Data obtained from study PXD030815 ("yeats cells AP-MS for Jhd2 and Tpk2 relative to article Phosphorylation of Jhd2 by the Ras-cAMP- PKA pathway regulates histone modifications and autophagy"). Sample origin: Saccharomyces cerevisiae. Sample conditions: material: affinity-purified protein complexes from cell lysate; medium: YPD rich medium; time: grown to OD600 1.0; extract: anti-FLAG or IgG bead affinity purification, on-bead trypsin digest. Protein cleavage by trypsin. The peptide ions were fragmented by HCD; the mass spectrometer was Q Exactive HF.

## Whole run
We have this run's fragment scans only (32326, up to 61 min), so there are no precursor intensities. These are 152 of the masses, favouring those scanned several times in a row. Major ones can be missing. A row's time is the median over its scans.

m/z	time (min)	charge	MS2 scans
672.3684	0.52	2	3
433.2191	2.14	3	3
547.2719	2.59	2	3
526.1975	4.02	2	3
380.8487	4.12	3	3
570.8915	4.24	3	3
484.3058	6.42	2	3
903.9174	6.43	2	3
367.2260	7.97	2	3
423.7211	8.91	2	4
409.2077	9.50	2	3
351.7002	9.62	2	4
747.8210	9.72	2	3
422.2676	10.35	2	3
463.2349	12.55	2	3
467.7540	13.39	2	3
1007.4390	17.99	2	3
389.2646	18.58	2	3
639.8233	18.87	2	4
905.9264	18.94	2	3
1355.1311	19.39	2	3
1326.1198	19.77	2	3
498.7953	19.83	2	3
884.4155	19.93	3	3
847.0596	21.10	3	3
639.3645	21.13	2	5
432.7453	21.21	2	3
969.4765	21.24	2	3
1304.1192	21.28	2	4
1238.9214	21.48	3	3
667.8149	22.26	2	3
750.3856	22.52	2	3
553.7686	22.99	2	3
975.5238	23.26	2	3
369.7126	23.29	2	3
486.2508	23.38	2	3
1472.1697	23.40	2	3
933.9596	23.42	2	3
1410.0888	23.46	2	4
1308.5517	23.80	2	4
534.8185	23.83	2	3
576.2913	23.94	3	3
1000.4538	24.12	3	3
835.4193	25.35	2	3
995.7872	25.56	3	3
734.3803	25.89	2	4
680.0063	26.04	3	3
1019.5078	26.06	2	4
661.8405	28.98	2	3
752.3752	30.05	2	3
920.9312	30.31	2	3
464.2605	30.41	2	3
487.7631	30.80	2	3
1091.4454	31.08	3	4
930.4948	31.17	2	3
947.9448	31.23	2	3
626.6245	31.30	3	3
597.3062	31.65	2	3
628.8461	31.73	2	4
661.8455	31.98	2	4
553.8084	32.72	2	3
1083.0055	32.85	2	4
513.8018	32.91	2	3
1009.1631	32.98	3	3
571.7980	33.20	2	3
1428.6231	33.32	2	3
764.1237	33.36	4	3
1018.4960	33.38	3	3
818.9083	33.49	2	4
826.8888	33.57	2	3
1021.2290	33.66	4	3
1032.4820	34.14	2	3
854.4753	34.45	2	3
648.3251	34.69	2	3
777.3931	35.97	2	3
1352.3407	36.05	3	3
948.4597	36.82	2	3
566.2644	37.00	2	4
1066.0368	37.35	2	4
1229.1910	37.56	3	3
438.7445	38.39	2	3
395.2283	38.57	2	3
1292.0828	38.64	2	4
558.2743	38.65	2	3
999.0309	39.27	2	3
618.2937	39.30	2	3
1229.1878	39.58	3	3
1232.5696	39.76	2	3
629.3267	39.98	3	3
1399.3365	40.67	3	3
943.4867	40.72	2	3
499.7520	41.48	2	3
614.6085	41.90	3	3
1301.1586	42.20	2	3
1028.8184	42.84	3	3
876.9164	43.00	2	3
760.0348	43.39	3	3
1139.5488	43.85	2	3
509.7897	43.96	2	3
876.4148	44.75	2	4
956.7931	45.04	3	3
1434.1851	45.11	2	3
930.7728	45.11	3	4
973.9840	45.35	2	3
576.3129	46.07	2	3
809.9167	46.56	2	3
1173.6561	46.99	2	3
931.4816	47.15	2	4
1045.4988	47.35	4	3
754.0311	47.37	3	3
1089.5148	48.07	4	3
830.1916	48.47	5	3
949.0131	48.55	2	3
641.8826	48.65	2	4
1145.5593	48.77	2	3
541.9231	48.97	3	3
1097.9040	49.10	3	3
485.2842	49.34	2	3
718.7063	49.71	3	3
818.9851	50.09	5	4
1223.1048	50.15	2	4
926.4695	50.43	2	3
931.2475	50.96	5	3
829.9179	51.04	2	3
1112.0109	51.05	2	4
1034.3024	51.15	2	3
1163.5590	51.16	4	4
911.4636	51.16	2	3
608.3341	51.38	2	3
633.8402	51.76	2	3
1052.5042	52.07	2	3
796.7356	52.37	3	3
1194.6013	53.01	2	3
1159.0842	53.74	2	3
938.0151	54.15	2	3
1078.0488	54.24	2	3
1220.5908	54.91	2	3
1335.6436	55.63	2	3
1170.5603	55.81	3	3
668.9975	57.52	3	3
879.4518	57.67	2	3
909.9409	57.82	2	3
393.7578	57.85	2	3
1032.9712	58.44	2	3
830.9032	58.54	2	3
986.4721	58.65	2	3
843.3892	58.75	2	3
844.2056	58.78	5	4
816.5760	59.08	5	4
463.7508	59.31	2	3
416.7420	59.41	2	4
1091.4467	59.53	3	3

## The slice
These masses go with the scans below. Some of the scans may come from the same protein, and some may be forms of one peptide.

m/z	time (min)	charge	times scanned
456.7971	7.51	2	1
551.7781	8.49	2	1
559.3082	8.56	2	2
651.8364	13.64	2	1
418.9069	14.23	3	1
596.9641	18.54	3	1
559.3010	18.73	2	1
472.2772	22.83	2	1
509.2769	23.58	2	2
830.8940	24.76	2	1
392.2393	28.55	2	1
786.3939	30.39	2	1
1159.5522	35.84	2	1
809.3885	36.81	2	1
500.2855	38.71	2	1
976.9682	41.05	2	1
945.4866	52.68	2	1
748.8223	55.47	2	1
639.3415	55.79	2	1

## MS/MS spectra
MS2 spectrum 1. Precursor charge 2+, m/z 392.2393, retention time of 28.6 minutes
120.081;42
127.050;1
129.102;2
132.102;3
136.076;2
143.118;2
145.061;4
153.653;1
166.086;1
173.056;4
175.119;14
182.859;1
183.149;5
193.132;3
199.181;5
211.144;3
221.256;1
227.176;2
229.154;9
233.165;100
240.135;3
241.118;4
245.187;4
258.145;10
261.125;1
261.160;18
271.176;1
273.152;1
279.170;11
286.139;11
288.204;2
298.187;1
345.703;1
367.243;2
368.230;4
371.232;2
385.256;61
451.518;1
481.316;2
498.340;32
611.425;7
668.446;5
Annotation:
y1: 175.12
y2: 288.20
y3: 385.26
y4: 498.34
y5: 611.43
y6: 668.45
b2: 173.06
b3: 286.14
y2-17: 271.18
y3-18: 367.24
y3-17: 368.23
y4-17: 481.32
a2: 145.06
a3: 258.15
int LP-28: 183.15
int LL-28: 199.18
int LP: 211.14
int LL: 227.18
Possible identities:
* DGLLPLR, 0.70

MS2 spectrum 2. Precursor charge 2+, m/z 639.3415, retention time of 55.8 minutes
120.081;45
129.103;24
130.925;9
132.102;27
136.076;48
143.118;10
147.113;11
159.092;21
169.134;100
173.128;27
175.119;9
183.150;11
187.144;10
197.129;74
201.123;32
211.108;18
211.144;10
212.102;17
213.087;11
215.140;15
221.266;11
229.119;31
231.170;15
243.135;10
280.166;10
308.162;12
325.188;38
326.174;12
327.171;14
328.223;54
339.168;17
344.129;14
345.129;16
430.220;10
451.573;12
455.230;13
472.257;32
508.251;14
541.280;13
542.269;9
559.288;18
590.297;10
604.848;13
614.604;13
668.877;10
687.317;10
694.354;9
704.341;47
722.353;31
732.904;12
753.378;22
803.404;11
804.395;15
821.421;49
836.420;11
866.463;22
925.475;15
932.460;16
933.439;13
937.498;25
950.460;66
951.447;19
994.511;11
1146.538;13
Annotation:
y1: 132.10
y2: 231.17
y3: 328.22
b2: 212.10
b3: 325.19
b4: 472.26
b5: 559.29
b6: 722.35
b7: 821.42
b8: 950.46
b3-17: 308.16
b4-17: 455.23
b5-18: 541.28
b6-18: 704.34
b7-18: 803.40
b7-17: 804.40
b8-18: 932.46
b8-17: 933.44
a6: 694.35
int PV-28: 169.13
int PL-28: 183.15
int PV: 197.13
int VE-28: 201.12
int VE-18: 211.11
int PL: 211.14
int VE: 229.12
int VEP: 326.17
F immonium: 120.08
Y immonium: 136.08
Possible identities:
* NPLFSYVEPVL, 0.99
Protein: Large ribosomal subunit protein eL31B (RPL31B, P0C2H9) (or a close relative)

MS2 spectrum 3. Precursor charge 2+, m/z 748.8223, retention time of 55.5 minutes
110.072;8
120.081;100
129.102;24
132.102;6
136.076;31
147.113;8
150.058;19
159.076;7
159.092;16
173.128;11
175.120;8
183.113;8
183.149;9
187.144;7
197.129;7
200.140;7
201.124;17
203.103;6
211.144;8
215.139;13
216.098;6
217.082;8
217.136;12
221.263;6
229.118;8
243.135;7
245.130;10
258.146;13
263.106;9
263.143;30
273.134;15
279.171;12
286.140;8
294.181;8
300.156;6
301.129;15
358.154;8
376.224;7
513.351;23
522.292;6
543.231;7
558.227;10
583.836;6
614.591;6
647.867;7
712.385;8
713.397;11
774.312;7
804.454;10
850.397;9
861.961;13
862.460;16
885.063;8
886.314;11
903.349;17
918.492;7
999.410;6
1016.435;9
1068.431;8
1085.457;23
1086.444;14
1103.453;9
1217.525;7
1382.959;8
Annotation:
y1: 150.06
y2: 263.14
b2: 301.13
b3: 358.15
b5: 558.23
b7: 774.31
b8: 903.35
b9: 1016.44
b10: 1103.45
y2-18: 245.13
b8-17: 886.31
b9-17: 999.41
b10-18: 1085.46
b10-17: 1086.44
a2: 273.13
W immonium: 159.09
Possible identities:
* NWGAETDELSMIM, 0.99
Protein: Small ribosomal subunit protein eS12 (RPS12, P48589)

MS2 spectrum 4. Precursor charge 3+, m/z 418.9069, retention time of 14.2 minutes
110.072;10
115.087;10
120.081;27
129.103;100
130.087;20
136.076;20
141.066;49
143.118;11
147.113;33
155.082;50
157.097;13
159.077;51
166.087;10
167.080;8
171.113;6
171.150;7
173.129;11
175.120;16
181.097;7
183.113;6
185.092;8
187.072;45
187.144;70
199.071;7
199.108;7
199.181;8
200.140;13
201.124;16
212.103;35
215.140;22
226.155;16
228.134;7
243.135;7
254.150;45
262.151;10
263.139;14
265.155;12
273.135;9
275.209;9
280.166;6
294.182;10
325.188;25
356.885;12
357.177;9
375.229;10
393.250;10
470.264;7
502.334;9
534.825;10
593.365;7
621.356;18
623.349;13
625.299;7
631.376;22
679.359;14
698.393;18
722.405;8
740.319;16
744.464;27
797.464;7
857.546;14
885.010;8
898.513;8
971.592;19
Annotation:
y1: 147.11
y2: 275.21
y4: 502.33
y5: 631.38
y6: 744.46
y7: 857.55
y8: 971.59
y9^2: 534.83
y9^3: 356.89
b2: 187.07
y1-18: 129.10
y1-17: 130.09
a2: 159.08
int PNL: 325.19
int IEN: 357.18
int NLIE: 470.26
Possible identities:
* ADPNLIENLKK, 0.99
Protein: Heat shock protein STI1 (STI1, P15705)

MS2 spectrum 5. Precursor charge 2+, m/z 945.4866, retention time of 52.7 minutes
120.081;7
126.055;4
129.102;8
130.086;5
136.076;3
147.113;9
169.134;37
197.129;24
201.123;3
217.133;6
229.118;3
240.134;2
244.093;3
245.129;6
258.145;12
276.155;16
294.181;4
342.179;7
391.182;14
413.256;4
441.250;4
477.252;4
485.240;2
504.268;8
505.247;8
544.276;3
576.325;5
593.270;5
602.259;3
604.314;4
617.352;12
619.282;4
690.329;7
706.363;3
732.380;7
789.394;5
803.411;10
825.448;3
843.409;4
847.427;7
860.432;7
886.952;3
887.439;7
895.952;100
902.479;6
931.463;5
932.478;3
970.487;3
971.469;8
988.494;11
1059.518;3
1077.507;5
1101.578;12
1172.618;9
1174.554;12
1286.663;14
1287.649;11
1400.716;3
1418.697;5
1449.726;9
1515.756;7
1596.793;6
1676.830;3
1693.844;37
Annotation:
y1: 147.11
y2: 276.16
y3: 391.18
y4: 504.27
y5: 617.35
y6: 732.38
y7: 860.43
y8: 988.49
y9: 1101.58
y10: 1172.62
y11: 1286.66
y12: 1449.73
y13: 1596.79
y14: 1693.84
y14^2: 847.43
y15^2: 895.95
b2: 197.13
b3: 294.18
b4: 441.25
b5: 604.31
b7: 789.39
b8: 902.48
y1-18: 129.10
y1-17: 130.09
y2-18: 258.15
y7-17: 843.41
y8-18: 970.49
y8-17: 971.47
y14-17: 1676.83
y15-18^2: 886.95
y15-17^2: 887.44
a2: 169.13
a4: 413.26
int DL-28: 201.12
int PF-28: 217.13
int DL: 229.12
int QD: 244.09
int PF: 245.13
int PPF: 342.18
int PPFY: 505.25
int PFYNA: 593.27
int PPFYNA: 690.33
F immonium: 120.08
Y immonium: 136.08
Possible identities:
* VPPFYNAIQQDLLDEK, 0.99
Protein: Saccharopepsin (PEP4, P07267)

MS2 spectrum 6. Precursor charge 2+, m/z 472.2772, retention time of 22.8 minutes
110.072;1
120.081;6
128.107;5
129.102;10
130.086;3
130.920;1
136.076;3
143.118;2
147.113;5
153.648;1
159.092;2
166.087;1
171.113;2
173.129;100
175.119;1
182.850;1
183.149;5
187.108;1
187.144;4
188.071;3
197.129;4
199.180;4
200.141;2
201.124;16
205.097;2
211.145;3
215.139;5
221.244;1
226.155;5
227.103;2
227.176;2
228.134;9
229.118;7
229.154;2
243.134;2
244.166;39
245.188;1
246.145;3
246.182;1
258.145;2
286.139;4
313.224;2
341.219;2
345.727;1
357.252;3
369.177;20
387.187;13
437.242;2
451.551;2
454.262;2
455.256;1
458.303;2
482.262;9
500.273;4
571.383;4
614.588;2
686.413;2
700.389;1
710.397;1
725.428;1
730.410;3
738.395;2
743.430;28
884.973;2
Annotation:
y1: 147.11
y2: 244.17
y3: 357.25
y4: 458.30
y5: 571.38
y6: 686.41
y7: 743.43
b2: 201.12
b3: 258.15
b7: 700.39
y1-18: 129.10
y1-17: 130.09
y2-18: 226.16
y7-18: 725.43
a2: 173.13
int IG-28: 143.12
int IG: 171.11
int IP-28: 183.15
int LT-28: 187.14
int LT-18: 197.13
int IP: 211.15
int LT: 215.14
int DL: 229.12
int IGD: 286.14
int GDLT: 387.19
Possible identities:
* SIGDLTIPK, 0.99
Protein: Saccharopepsin (PEP4, P07267)

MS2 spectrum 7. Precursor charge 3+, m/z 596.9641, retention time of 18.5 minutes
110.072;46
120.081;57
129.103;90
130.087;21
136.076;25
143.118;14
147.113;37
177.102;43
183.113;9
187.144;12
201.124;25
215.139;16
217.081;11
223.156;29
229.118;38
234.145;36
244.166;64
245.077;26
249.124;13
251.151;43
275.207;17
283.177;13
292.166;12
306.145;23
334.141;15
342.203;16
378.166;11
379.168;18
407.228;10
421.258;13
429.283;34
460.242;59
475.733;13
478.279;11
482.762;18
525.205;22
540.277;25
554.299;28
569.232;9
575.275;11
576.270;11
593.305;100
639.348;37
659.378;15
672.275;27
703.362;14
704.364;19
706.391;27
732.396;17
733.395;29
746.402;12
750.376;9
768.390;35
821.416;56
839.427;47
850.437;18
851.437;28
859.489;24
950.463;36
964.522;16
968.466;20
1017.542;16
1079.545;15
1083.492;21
Annotation:
y1: 147.11
y2: 275.21
y5: 639.35
y6: 768.39
y7: 839.43
y8: 968.47
y9: 1083.49
b2: 251.15
b4: 421.26
b5: 478.28
b6: 593.31
b7: 706.39
b8: 821.42
b9: 950.46
b9^2: 475.73
y1-18: 129.10
y1-17: 130.09
y6-18: 750.38
a2: 223.16
H immonium: 110.07
Y immonium: 136.08
Possible identities:
* HLGLGDLDEAESNYKK, 0.99
Protein: Heat shock protein STI1 (STI1, P15705)

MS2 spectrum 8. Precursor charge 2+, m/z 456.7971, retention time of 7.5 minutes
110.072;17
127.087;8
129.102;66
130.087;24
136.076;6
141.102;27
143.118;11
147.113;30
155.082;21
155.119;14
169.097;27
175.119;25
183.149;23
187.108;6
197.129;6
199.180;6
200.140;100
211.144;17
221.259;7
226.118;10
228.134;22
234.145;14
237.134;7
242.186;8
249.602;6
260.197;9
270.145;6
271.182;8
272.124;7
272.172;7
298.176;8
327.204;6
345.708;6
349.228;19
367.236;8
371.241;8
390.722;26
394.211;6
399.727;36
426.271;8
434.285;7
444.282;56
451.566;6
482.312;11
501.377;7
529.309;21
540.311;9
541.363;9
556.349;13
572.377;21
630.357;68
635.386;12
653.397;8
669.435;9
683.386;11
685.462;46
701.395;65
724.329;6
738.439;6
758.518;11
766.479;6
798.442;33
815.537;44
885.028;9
Annotation:
y1: 147.11
y2: 260.20
y4: 444.28
y5: 572.38
y6: 685.46
b2: 228.13
b5: 556.35
b6: 653.40
b6^2: 327.20
b7: 766.48
y1-18: 129.10
y1-17: 130.09
y2-18: 242.19
y4-18: 426.27
b6-18: 635.39
a2: 200.14
int SPI: 298.18
Possible identities:
* [Carbamidomethyl]-GLIKSPIK, 0.75
Protein: Alcohol dehydrogenase 3, mitochondrial (ADH3, P07246), if the peptide is right

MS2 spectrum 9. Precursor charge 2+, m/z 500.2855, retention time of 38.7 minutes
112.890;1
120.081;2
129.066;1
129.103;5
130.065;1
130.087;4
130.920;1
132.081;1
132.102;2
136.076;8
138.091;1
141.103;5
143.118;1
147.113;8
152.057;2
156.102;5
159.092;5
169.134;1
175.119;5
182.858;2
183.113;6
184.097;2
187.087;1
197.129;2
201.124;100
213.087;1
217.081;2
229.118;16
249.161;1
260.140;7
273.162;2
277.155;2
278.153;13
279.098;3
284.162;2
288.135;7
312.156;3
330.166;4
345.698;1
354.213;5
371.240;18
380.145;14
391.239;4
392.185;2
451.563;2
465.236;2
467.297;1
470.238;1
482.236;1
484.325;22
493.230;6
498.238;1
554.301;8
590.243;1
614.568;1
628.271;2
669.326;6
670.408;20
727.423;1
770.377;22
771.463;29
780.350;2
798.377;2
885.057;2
Annotation:
y1: 175.12
y3: 371.24
y4: 484.33
y5: 670.41
b2: 229.12
b3: 330.17
y3-17: 354.21
y4-17: 467.30
b3-18: 312.16
b4-18: 498.24
a2: 201.12
int PV-28: 169.13
int PV: 197.13
int TW-28: 260.14
int TW: 288.14
W immonium: 159.09
Possible identities:
* DITWLPVR, 0.99
Protein: Saccharopepsin (PEP4, P07267)

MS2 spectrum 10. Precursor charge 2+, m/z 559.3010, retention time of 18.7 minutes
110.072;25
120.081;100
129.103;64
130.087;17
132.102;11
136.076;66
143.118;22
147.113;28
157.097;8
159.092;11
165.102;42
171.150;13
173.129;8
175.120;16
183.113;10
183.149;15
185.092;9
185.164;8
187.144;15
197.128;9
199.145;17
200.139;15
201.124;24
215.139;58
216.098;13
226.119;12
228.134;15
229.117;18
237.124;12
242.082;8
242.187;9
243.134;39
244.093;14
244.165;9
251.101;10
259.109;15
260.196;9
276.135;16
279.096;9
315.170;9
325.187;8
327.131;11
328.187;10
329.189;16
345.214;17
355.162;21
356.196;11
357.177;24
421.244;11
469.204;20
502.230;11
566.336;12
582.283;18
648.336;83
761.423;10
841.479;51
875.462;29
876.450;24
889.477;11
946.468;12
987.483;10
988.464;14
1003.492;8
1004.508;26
Annotation:
y1: 147.11
y5: 648.34
y6: 761.42
y7: 875.46
y8: 1004.51
b2: 243.13
b3: 357.18
y1-18: 129.10
y1-17: 130.09
y8-17: 987.48
a2: 215.14
int NLP: 325.19
int PQE: 355.16
int PQEF: 502.23
F immonium: 120.08
Possible identities:
* IENLPQEFK, 0.90
Protein: NADP-dependent 3-hydroxy acid dehydrogenase (YMR226C, Q05016)

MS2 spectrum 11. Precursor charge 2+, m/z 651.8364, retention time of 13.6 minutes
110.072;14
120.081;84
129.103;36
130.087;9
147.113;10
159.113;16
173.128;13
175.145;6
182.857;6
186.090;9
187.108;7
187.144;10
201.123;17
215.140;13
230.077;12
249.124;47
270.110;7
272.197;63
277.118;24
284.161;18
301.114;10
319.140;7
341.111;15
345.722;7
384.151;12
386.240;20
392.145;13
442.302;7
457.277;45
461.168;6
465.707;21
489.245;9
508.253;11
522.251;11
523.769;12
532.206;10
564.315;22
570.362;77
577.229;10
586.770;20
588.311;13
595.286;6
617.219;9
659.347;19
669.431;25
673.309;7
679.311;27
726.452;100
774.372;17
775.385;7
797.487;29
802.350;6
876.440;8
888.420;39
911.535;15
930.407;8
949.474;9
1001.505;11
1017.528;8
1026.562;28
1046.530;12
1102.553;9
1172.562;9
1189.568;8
Annotation:
y4: 489.25
y5: 588.31
y6: 659.35
y7: 774.37
y8: 888.42
y9: 1001.51
y10: 1102.55
y11: 1189.57
y11^2: 595.29
b2: 201.12
y11-17: 1172.56
b3-18: 284.16
a2: 173.13
Possible identities:
* ISTLNDAVEQGR, 0.99
Protein: Heat shock protein STI1 (STI1, P15705)

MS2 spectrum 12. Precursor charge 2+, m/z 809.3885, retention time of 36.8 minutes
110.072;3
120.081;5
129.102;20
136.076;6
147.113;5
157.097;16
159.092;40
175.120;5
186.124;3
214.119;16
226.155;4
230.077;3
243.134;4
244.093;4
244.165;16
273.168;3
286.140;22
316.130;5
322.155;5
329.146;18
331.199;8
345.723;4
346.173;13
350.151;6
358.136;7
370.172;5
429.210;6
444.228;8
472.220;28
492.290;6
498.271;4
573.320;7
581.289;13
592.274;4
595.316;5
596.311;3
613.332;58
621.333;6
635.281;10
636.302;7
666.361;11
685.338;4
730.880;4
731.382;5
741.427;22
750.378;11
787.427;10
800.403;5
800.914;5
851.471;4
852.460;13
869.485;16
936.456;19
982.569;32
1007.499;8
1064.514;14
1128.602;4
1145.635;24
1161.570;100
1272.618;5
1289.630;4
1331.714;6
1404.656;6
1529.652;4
Annotation:
y1: 175.12
y4: 492.29
y5: 621.33
y6: 750.38
y7: 936.46
y8: 1007.50
y9: 1064.51
y10: 1161.57
y10^2: 581.29
y11: 1289.63
y12: 1404.66
b2: 214.12
b3: 329.15
a2: 186.12
int NDQ: 358.14
F immonium: 120.08
W immonium: 159.09
Possible identities:
* VNDQPGAWEEFVAR, 0.99
Protein: Adenylosuccinate synthetase (ADE12, P80210)

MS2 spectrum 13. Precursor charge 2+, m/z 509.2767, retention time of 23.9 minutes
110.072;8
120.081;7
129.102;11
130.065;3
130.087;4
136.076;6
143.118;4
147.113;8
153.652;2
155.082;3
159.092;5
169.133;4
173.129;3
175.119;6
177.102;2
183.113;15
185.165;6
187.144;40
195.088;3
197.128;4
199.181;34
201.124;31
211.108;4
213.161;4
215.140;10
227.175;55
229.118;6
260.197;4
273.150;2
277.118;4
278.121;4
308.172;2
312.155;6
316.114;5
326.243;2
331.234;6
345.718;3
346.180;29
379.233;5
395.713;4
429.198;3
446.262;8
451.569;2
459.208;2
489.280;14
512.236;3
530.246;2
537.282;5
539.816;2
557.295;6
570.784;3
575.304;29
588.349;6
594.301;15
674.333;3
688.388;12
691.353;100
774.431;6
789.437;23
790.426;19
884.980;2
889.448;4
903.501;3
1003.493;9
Annotation:
y1: 147.11
y2: 260.20
y3: 331.23
y4: 446.26
y5: 575.30
y6: 688.39
y7: 789.44
b2: 229.12
y1-18: 129.10
y1-17: 130.09
y5-18: 557.30
b2-18: 211.11
b3-18: 312.16
a2: 201.12
int EDA: 316.11
int IEDA: 429.20
int TIED: 459.21
Possible identities:
* EVTIEDALK, 0.99
Protein: Small ribosomal subunit protein eS12 (RPS12, P48589)

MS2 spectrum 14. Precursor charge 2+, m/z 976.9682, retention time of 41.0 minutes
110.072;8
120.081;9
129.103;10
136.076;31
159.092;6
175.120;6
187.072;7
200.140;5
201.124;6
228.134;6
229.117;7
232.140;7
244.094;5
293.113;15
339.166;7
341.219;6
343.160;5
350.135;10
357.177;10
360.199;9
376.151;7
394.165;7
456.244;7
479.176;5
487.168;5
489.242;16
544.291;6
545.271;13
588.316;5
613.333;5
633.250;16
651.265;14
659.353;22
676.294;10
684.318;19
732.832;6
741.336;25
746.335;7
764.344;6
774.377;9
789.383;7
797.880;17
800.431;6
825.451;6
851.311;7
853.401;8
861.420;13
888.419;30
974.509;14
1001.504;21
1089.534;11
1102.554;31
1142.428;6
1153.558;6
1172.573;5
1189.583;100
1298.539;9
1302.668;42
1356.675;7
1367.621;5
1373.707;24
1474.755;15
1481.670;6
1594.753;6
Relative to scan 11, this peptide measures about 650.26 Da heavier. Recurring here: scan 11's y4, y5, y6, y7, y8, y9, y10 and y11.
Annotation:
y1: 175.12
y2: 232.14
y3: 360.20
y4: 489.24
y5: 588.32
y6: 659.35
y7: 774.38
y8: 888.42
y9: 1001.50
y10: 1102.55
y11: 1189.58
y12: 1302.67
y13: 1373.71
y14: 1474.76
b2: 187.07
b3: 350.14
b4: 479.18
b6: 651.27
b7: 764.34
y13-17: 1356.68
b6-18: 633.25
b7-18: 746.34
int LN-28: 200.14
int IS: 201.12
int LN: 228.13
int VE: 229.12
int EY: 293.11
int VEQ-18: 339.17
int LND: 343.16
int VEQ: 357.18
int YET-18: 376.15
int YET: 394.17
Y immonium: 136.08
Possible identities:
* GEYETAISTLNDAVEQGR, 0.99
Protein: Heat shock protein STI1 (STI1, P15705)

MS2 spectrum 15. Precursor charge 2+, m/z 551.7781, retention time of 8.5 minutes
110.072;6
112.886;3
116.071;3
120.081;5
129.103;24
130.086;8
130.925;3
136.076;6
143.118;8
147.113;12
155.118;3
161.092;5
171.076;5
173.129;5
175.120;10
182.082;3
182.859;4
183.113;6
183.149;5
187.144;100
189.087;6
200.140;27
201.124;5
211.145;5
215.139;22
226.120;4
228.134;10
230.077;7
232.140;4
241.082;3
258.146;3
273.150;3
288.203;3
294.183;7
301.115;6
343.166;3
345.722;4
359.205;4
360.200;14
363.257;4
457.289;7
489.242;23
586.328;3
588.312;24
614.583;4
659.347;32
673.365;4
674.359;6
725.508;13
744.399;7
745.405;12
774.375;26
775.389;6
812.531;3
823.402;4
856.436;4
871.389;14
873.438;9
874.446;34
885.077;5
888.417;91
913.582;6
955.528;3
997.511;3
Compared with scan 11, the neutral mass is about 200.12 Da lighter. Shared peaks include that scan's y4, y5, y6, y7 and y8.
Annotation:
y1: 175.12
y2: 232.14
y3: 360.20
y4: 489.24
y5: 588.31
y6: 659.35
y7: 774.38
y8: 888.42
b2: 215.14
y8-17: 871.39
a2: 187.14
int LN-28: 200.14
int LN: 228.13
int ND: 230.08
int NDA: 301.12
Possible identities:
* TLNDAVEQGR, 0.99
Protein: Heat shock protein STI1 (STI1, P15705)

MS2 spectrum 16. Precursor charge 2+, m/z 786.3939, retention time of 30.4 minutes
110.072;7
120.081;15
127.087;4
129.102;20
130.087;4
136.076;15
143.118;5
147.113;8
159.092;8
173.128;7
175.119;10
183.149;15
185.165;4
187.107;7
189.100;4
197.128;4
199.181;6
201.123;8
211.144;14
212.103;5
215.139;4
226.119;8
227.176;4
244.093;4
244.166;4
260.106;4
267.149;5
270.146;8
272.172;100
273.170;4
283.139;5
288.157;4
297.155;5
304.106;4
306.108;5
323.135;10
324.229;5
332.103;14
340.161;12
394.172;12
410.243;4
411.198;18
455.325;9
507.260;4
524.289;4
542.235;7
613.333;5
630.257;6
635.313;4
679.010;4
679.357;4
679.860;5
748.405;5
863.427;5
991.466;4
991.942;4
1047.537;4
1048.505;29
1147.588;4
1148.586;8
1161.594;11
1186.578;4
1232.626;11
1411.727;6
Annotation:
y1: 175.12
y2: 272.17
y5: 635.31
y6: 748.41
y7: 863.43
y9: 1048.51
y10: 1161.59
y11: 1232.63
b2: 212.10
b3: 340.16
b4: 411.20
b5: 524.29
b3-17: 323.14
b4-17: 394.17
b5-17: 507.26
int PQ: 226.12
int QD: 244.09
int PQA: 297.16
F immonium: 120.08
Possible identities:
* NPQAIGQDLFTDPR, 0.99
Protein: Heat shock protein STI1 (STI1, P15705)

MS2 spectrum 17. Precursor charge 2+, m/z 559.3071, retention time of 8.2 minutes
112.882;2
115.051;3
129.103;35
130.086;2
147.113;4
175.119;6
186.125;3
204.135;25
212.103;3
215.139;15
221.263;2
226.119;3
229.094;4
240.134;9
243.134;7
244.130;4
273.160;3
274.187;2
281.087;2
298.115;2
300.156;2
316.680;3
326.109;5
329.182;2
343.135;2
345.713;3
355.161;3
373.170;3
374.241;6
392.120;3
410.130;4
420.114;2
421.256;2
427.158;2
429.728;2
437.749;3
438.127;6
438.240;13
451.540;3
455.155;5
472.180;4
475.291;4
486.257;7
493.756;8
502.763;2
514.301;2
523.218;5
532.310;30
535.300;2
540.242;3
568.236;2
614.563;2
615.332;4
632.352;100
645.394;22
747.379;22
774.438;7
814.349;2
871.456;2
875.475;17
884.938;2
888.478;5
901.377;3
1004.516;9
Annotation:
y1: 175.12
y2: 274.19
y3: 421.26
y4: 535.30
y5: 632.35
y5^2: 316.68
y6: 747.38
y7: 875.48
y7^2: 438.24
y8: 1004.52
y8^2: 502.76
b2: 243.13
b4: 486.26
y7-17^2: 429.73
y8-18^2: 493.76
a2: 215.14
int PN: 212.10
int KD: 244.13
int EKD-18: 355.16
int EKD: 373.17
Possible identities:
* IEKDPNFVR, 0.90
Protein: Heat shock protein STI1 (STI1, P15705)

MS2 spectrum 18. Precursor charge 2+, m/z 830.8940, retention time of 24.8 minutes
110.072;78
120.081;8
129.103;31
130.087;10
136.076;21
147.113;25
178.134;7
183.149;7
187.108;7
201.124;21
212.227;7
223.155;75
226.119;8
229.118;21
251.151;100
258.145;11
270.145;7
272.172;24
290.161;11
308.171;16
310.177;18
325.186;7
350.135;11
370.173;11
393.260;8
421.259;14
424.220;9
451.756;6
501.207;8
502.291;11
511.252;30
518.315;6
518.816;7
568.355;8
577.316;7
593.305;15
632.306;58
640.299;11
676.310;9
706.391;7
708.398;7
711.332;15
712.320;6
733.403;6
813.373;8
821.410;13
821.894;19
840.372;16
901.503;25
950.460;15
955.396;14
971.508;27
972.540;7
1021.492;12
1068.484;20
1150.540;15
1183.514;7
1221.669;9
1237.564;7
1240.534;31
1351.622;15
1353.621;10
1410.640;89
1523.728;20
Compared with scan 7, the neutral mass is about 128.10 Da lighter. Shared peaks include scan 7's b2, b4, b6, b7, b8, b9 and y1. Moved by the same mass: scan 7's y5 to 511.25 (y4 here), y6 to 640.30 (y5 here), y7 to 711.33 (y6 here), y8 to 840.37 (y7 here), y9 to 955.40 (y8 here).
Annotation:
y1: 147.11
y2: 310.18
y3: 424.22
y4: 511.25
y5: 640.30
y6: 711.33
y7: 840.37
y8: 955.40
y9: 1068.48
y10: 1183.51
y11: 1240.53
y12: 1353.62
y13: 1410.64
y14: 1523.73
b2: 251.15
b3: 308.17
b4: 421.26
b6: 593.31
b7: 706.39
b8: 821.41
b9: 950.46
b10: 1021.49
b11: 1150.54
b12: 1237.56
b13: 1351.62
b13^2: 676.31
y1-18: 129.10
y1-17: 130.09
b3-18: 290.16
a2: 223.16
a4: 393.26
p-18^2: 821.89
int DL-28: 201.12
int DL: 229.12
H immonium: 110.07
Y immonium: 136.08
Possible identities:
* HLGLGDLDEAESNYK, 0.99
Protein: Heat shock protein STI1 (STI1, P15705)

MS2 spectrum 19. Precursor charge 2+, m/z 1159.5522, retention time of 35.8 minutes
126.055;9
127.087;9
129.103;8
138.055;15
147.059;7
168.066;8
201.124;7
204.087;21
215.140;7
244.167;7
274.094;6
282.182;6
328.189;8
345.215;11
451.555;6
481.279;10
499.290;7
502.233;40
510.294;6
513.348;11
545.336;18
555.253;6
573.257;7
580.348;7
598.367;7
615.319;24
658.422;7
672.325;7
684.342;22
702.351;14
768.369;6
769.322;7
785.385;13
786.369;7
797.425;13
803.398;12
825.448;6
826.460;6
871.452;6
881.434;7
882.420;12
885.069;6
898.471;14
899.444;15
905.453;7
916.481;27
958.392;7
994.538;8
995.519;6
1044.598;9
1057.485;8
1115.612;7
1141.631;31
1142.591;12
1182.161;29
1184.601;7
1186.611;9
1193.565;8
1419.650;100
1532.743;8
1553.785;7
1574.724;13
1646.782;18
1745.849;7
Annotation:
y11: 1193.57
y13: 1419.65
y14: 1532.74
y15: 1646.78
y16: 1745.85
b6: 573.26
b7: 672.33
b8: 786.37
b9: 899.44
y1-18: 129.10
b6-18: 555.25
b8-18: 768.37
b9-18: 881.43
b9-17: 882.42
a9: 871.45
int VEV: 328.19
Possible identities:
* GEGDTLVNIPESSDDVEVVSEK, 0.60
Protein: Putative oxidoreductase TDA3 (TDA3, P38758), if the peptide is right

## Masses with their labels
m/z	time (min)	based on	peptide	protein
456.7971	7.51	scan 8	[Carbamidomethyl]-GLIKSPIK (uncertain)	ADH3, if the peptide is right
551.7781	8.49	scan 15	TLNDAVEQGR	STI1
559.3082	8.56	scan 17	IEKDPNFVR	STI1
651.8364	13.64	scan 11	ISTLNDAVEQGR	STI1
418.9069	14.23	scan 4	ADPNLIENLKK	STI1
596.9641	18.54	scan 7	HLGLGDLDEAESNYKK	STI1
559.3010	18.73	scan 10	IENLPQEFK	YMR226C
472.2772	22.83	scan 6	SIGDLTIPK	PEP4
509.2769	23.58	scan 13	EVTIEDALK	RPS12
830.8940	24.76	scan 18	HLGLGDLDEAESNYK	STI1
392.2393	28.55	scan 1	DGLLPLR (uncertain)	-
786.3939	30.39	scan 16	NPQAIGQDLFTDPR	STI1
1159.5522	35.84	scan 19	GEGDTLVNIPESSDDVEVVSEK (uncertain)	TDA3, if the peptide is right
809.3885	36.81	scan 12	VNDQPGAWEEFVAR	ADE12
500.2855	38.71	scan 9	DITWLPVR	PEP4
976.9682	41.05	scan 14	GEYETAISTLNDAVEQGR	STI1
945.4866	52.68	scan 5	VPPFYNAIQQDLLDEK	PEP4
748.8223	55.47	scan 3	NWGAETDELSMIM	RPS12
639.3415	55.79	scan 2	NPLFSYVEPVL	RPL31B (or a close relative)

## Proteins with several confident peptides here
- Scans 3 and 13: 2 peptides of Small ribosomal subunit protein eS12 (RPS12, P48589). These scans cover residues 21-29 and 125-137 of its 143 residues.
- Scans 4, 7, 11, 14, 15, 16, 17 and 18: 8 peptides of Heat shock protein STI1 (STI1, P15705). These scans cover residues 84-99, 137-147, 170-183, 309-326 and 457-465 of its 589 residues.
- Scans 5, 6 and 9: 3 peptides of Saccharopepsin (PEP4, P07267). These scans cover residues 167-175, 211-226 and 258-265 of its 405 residues.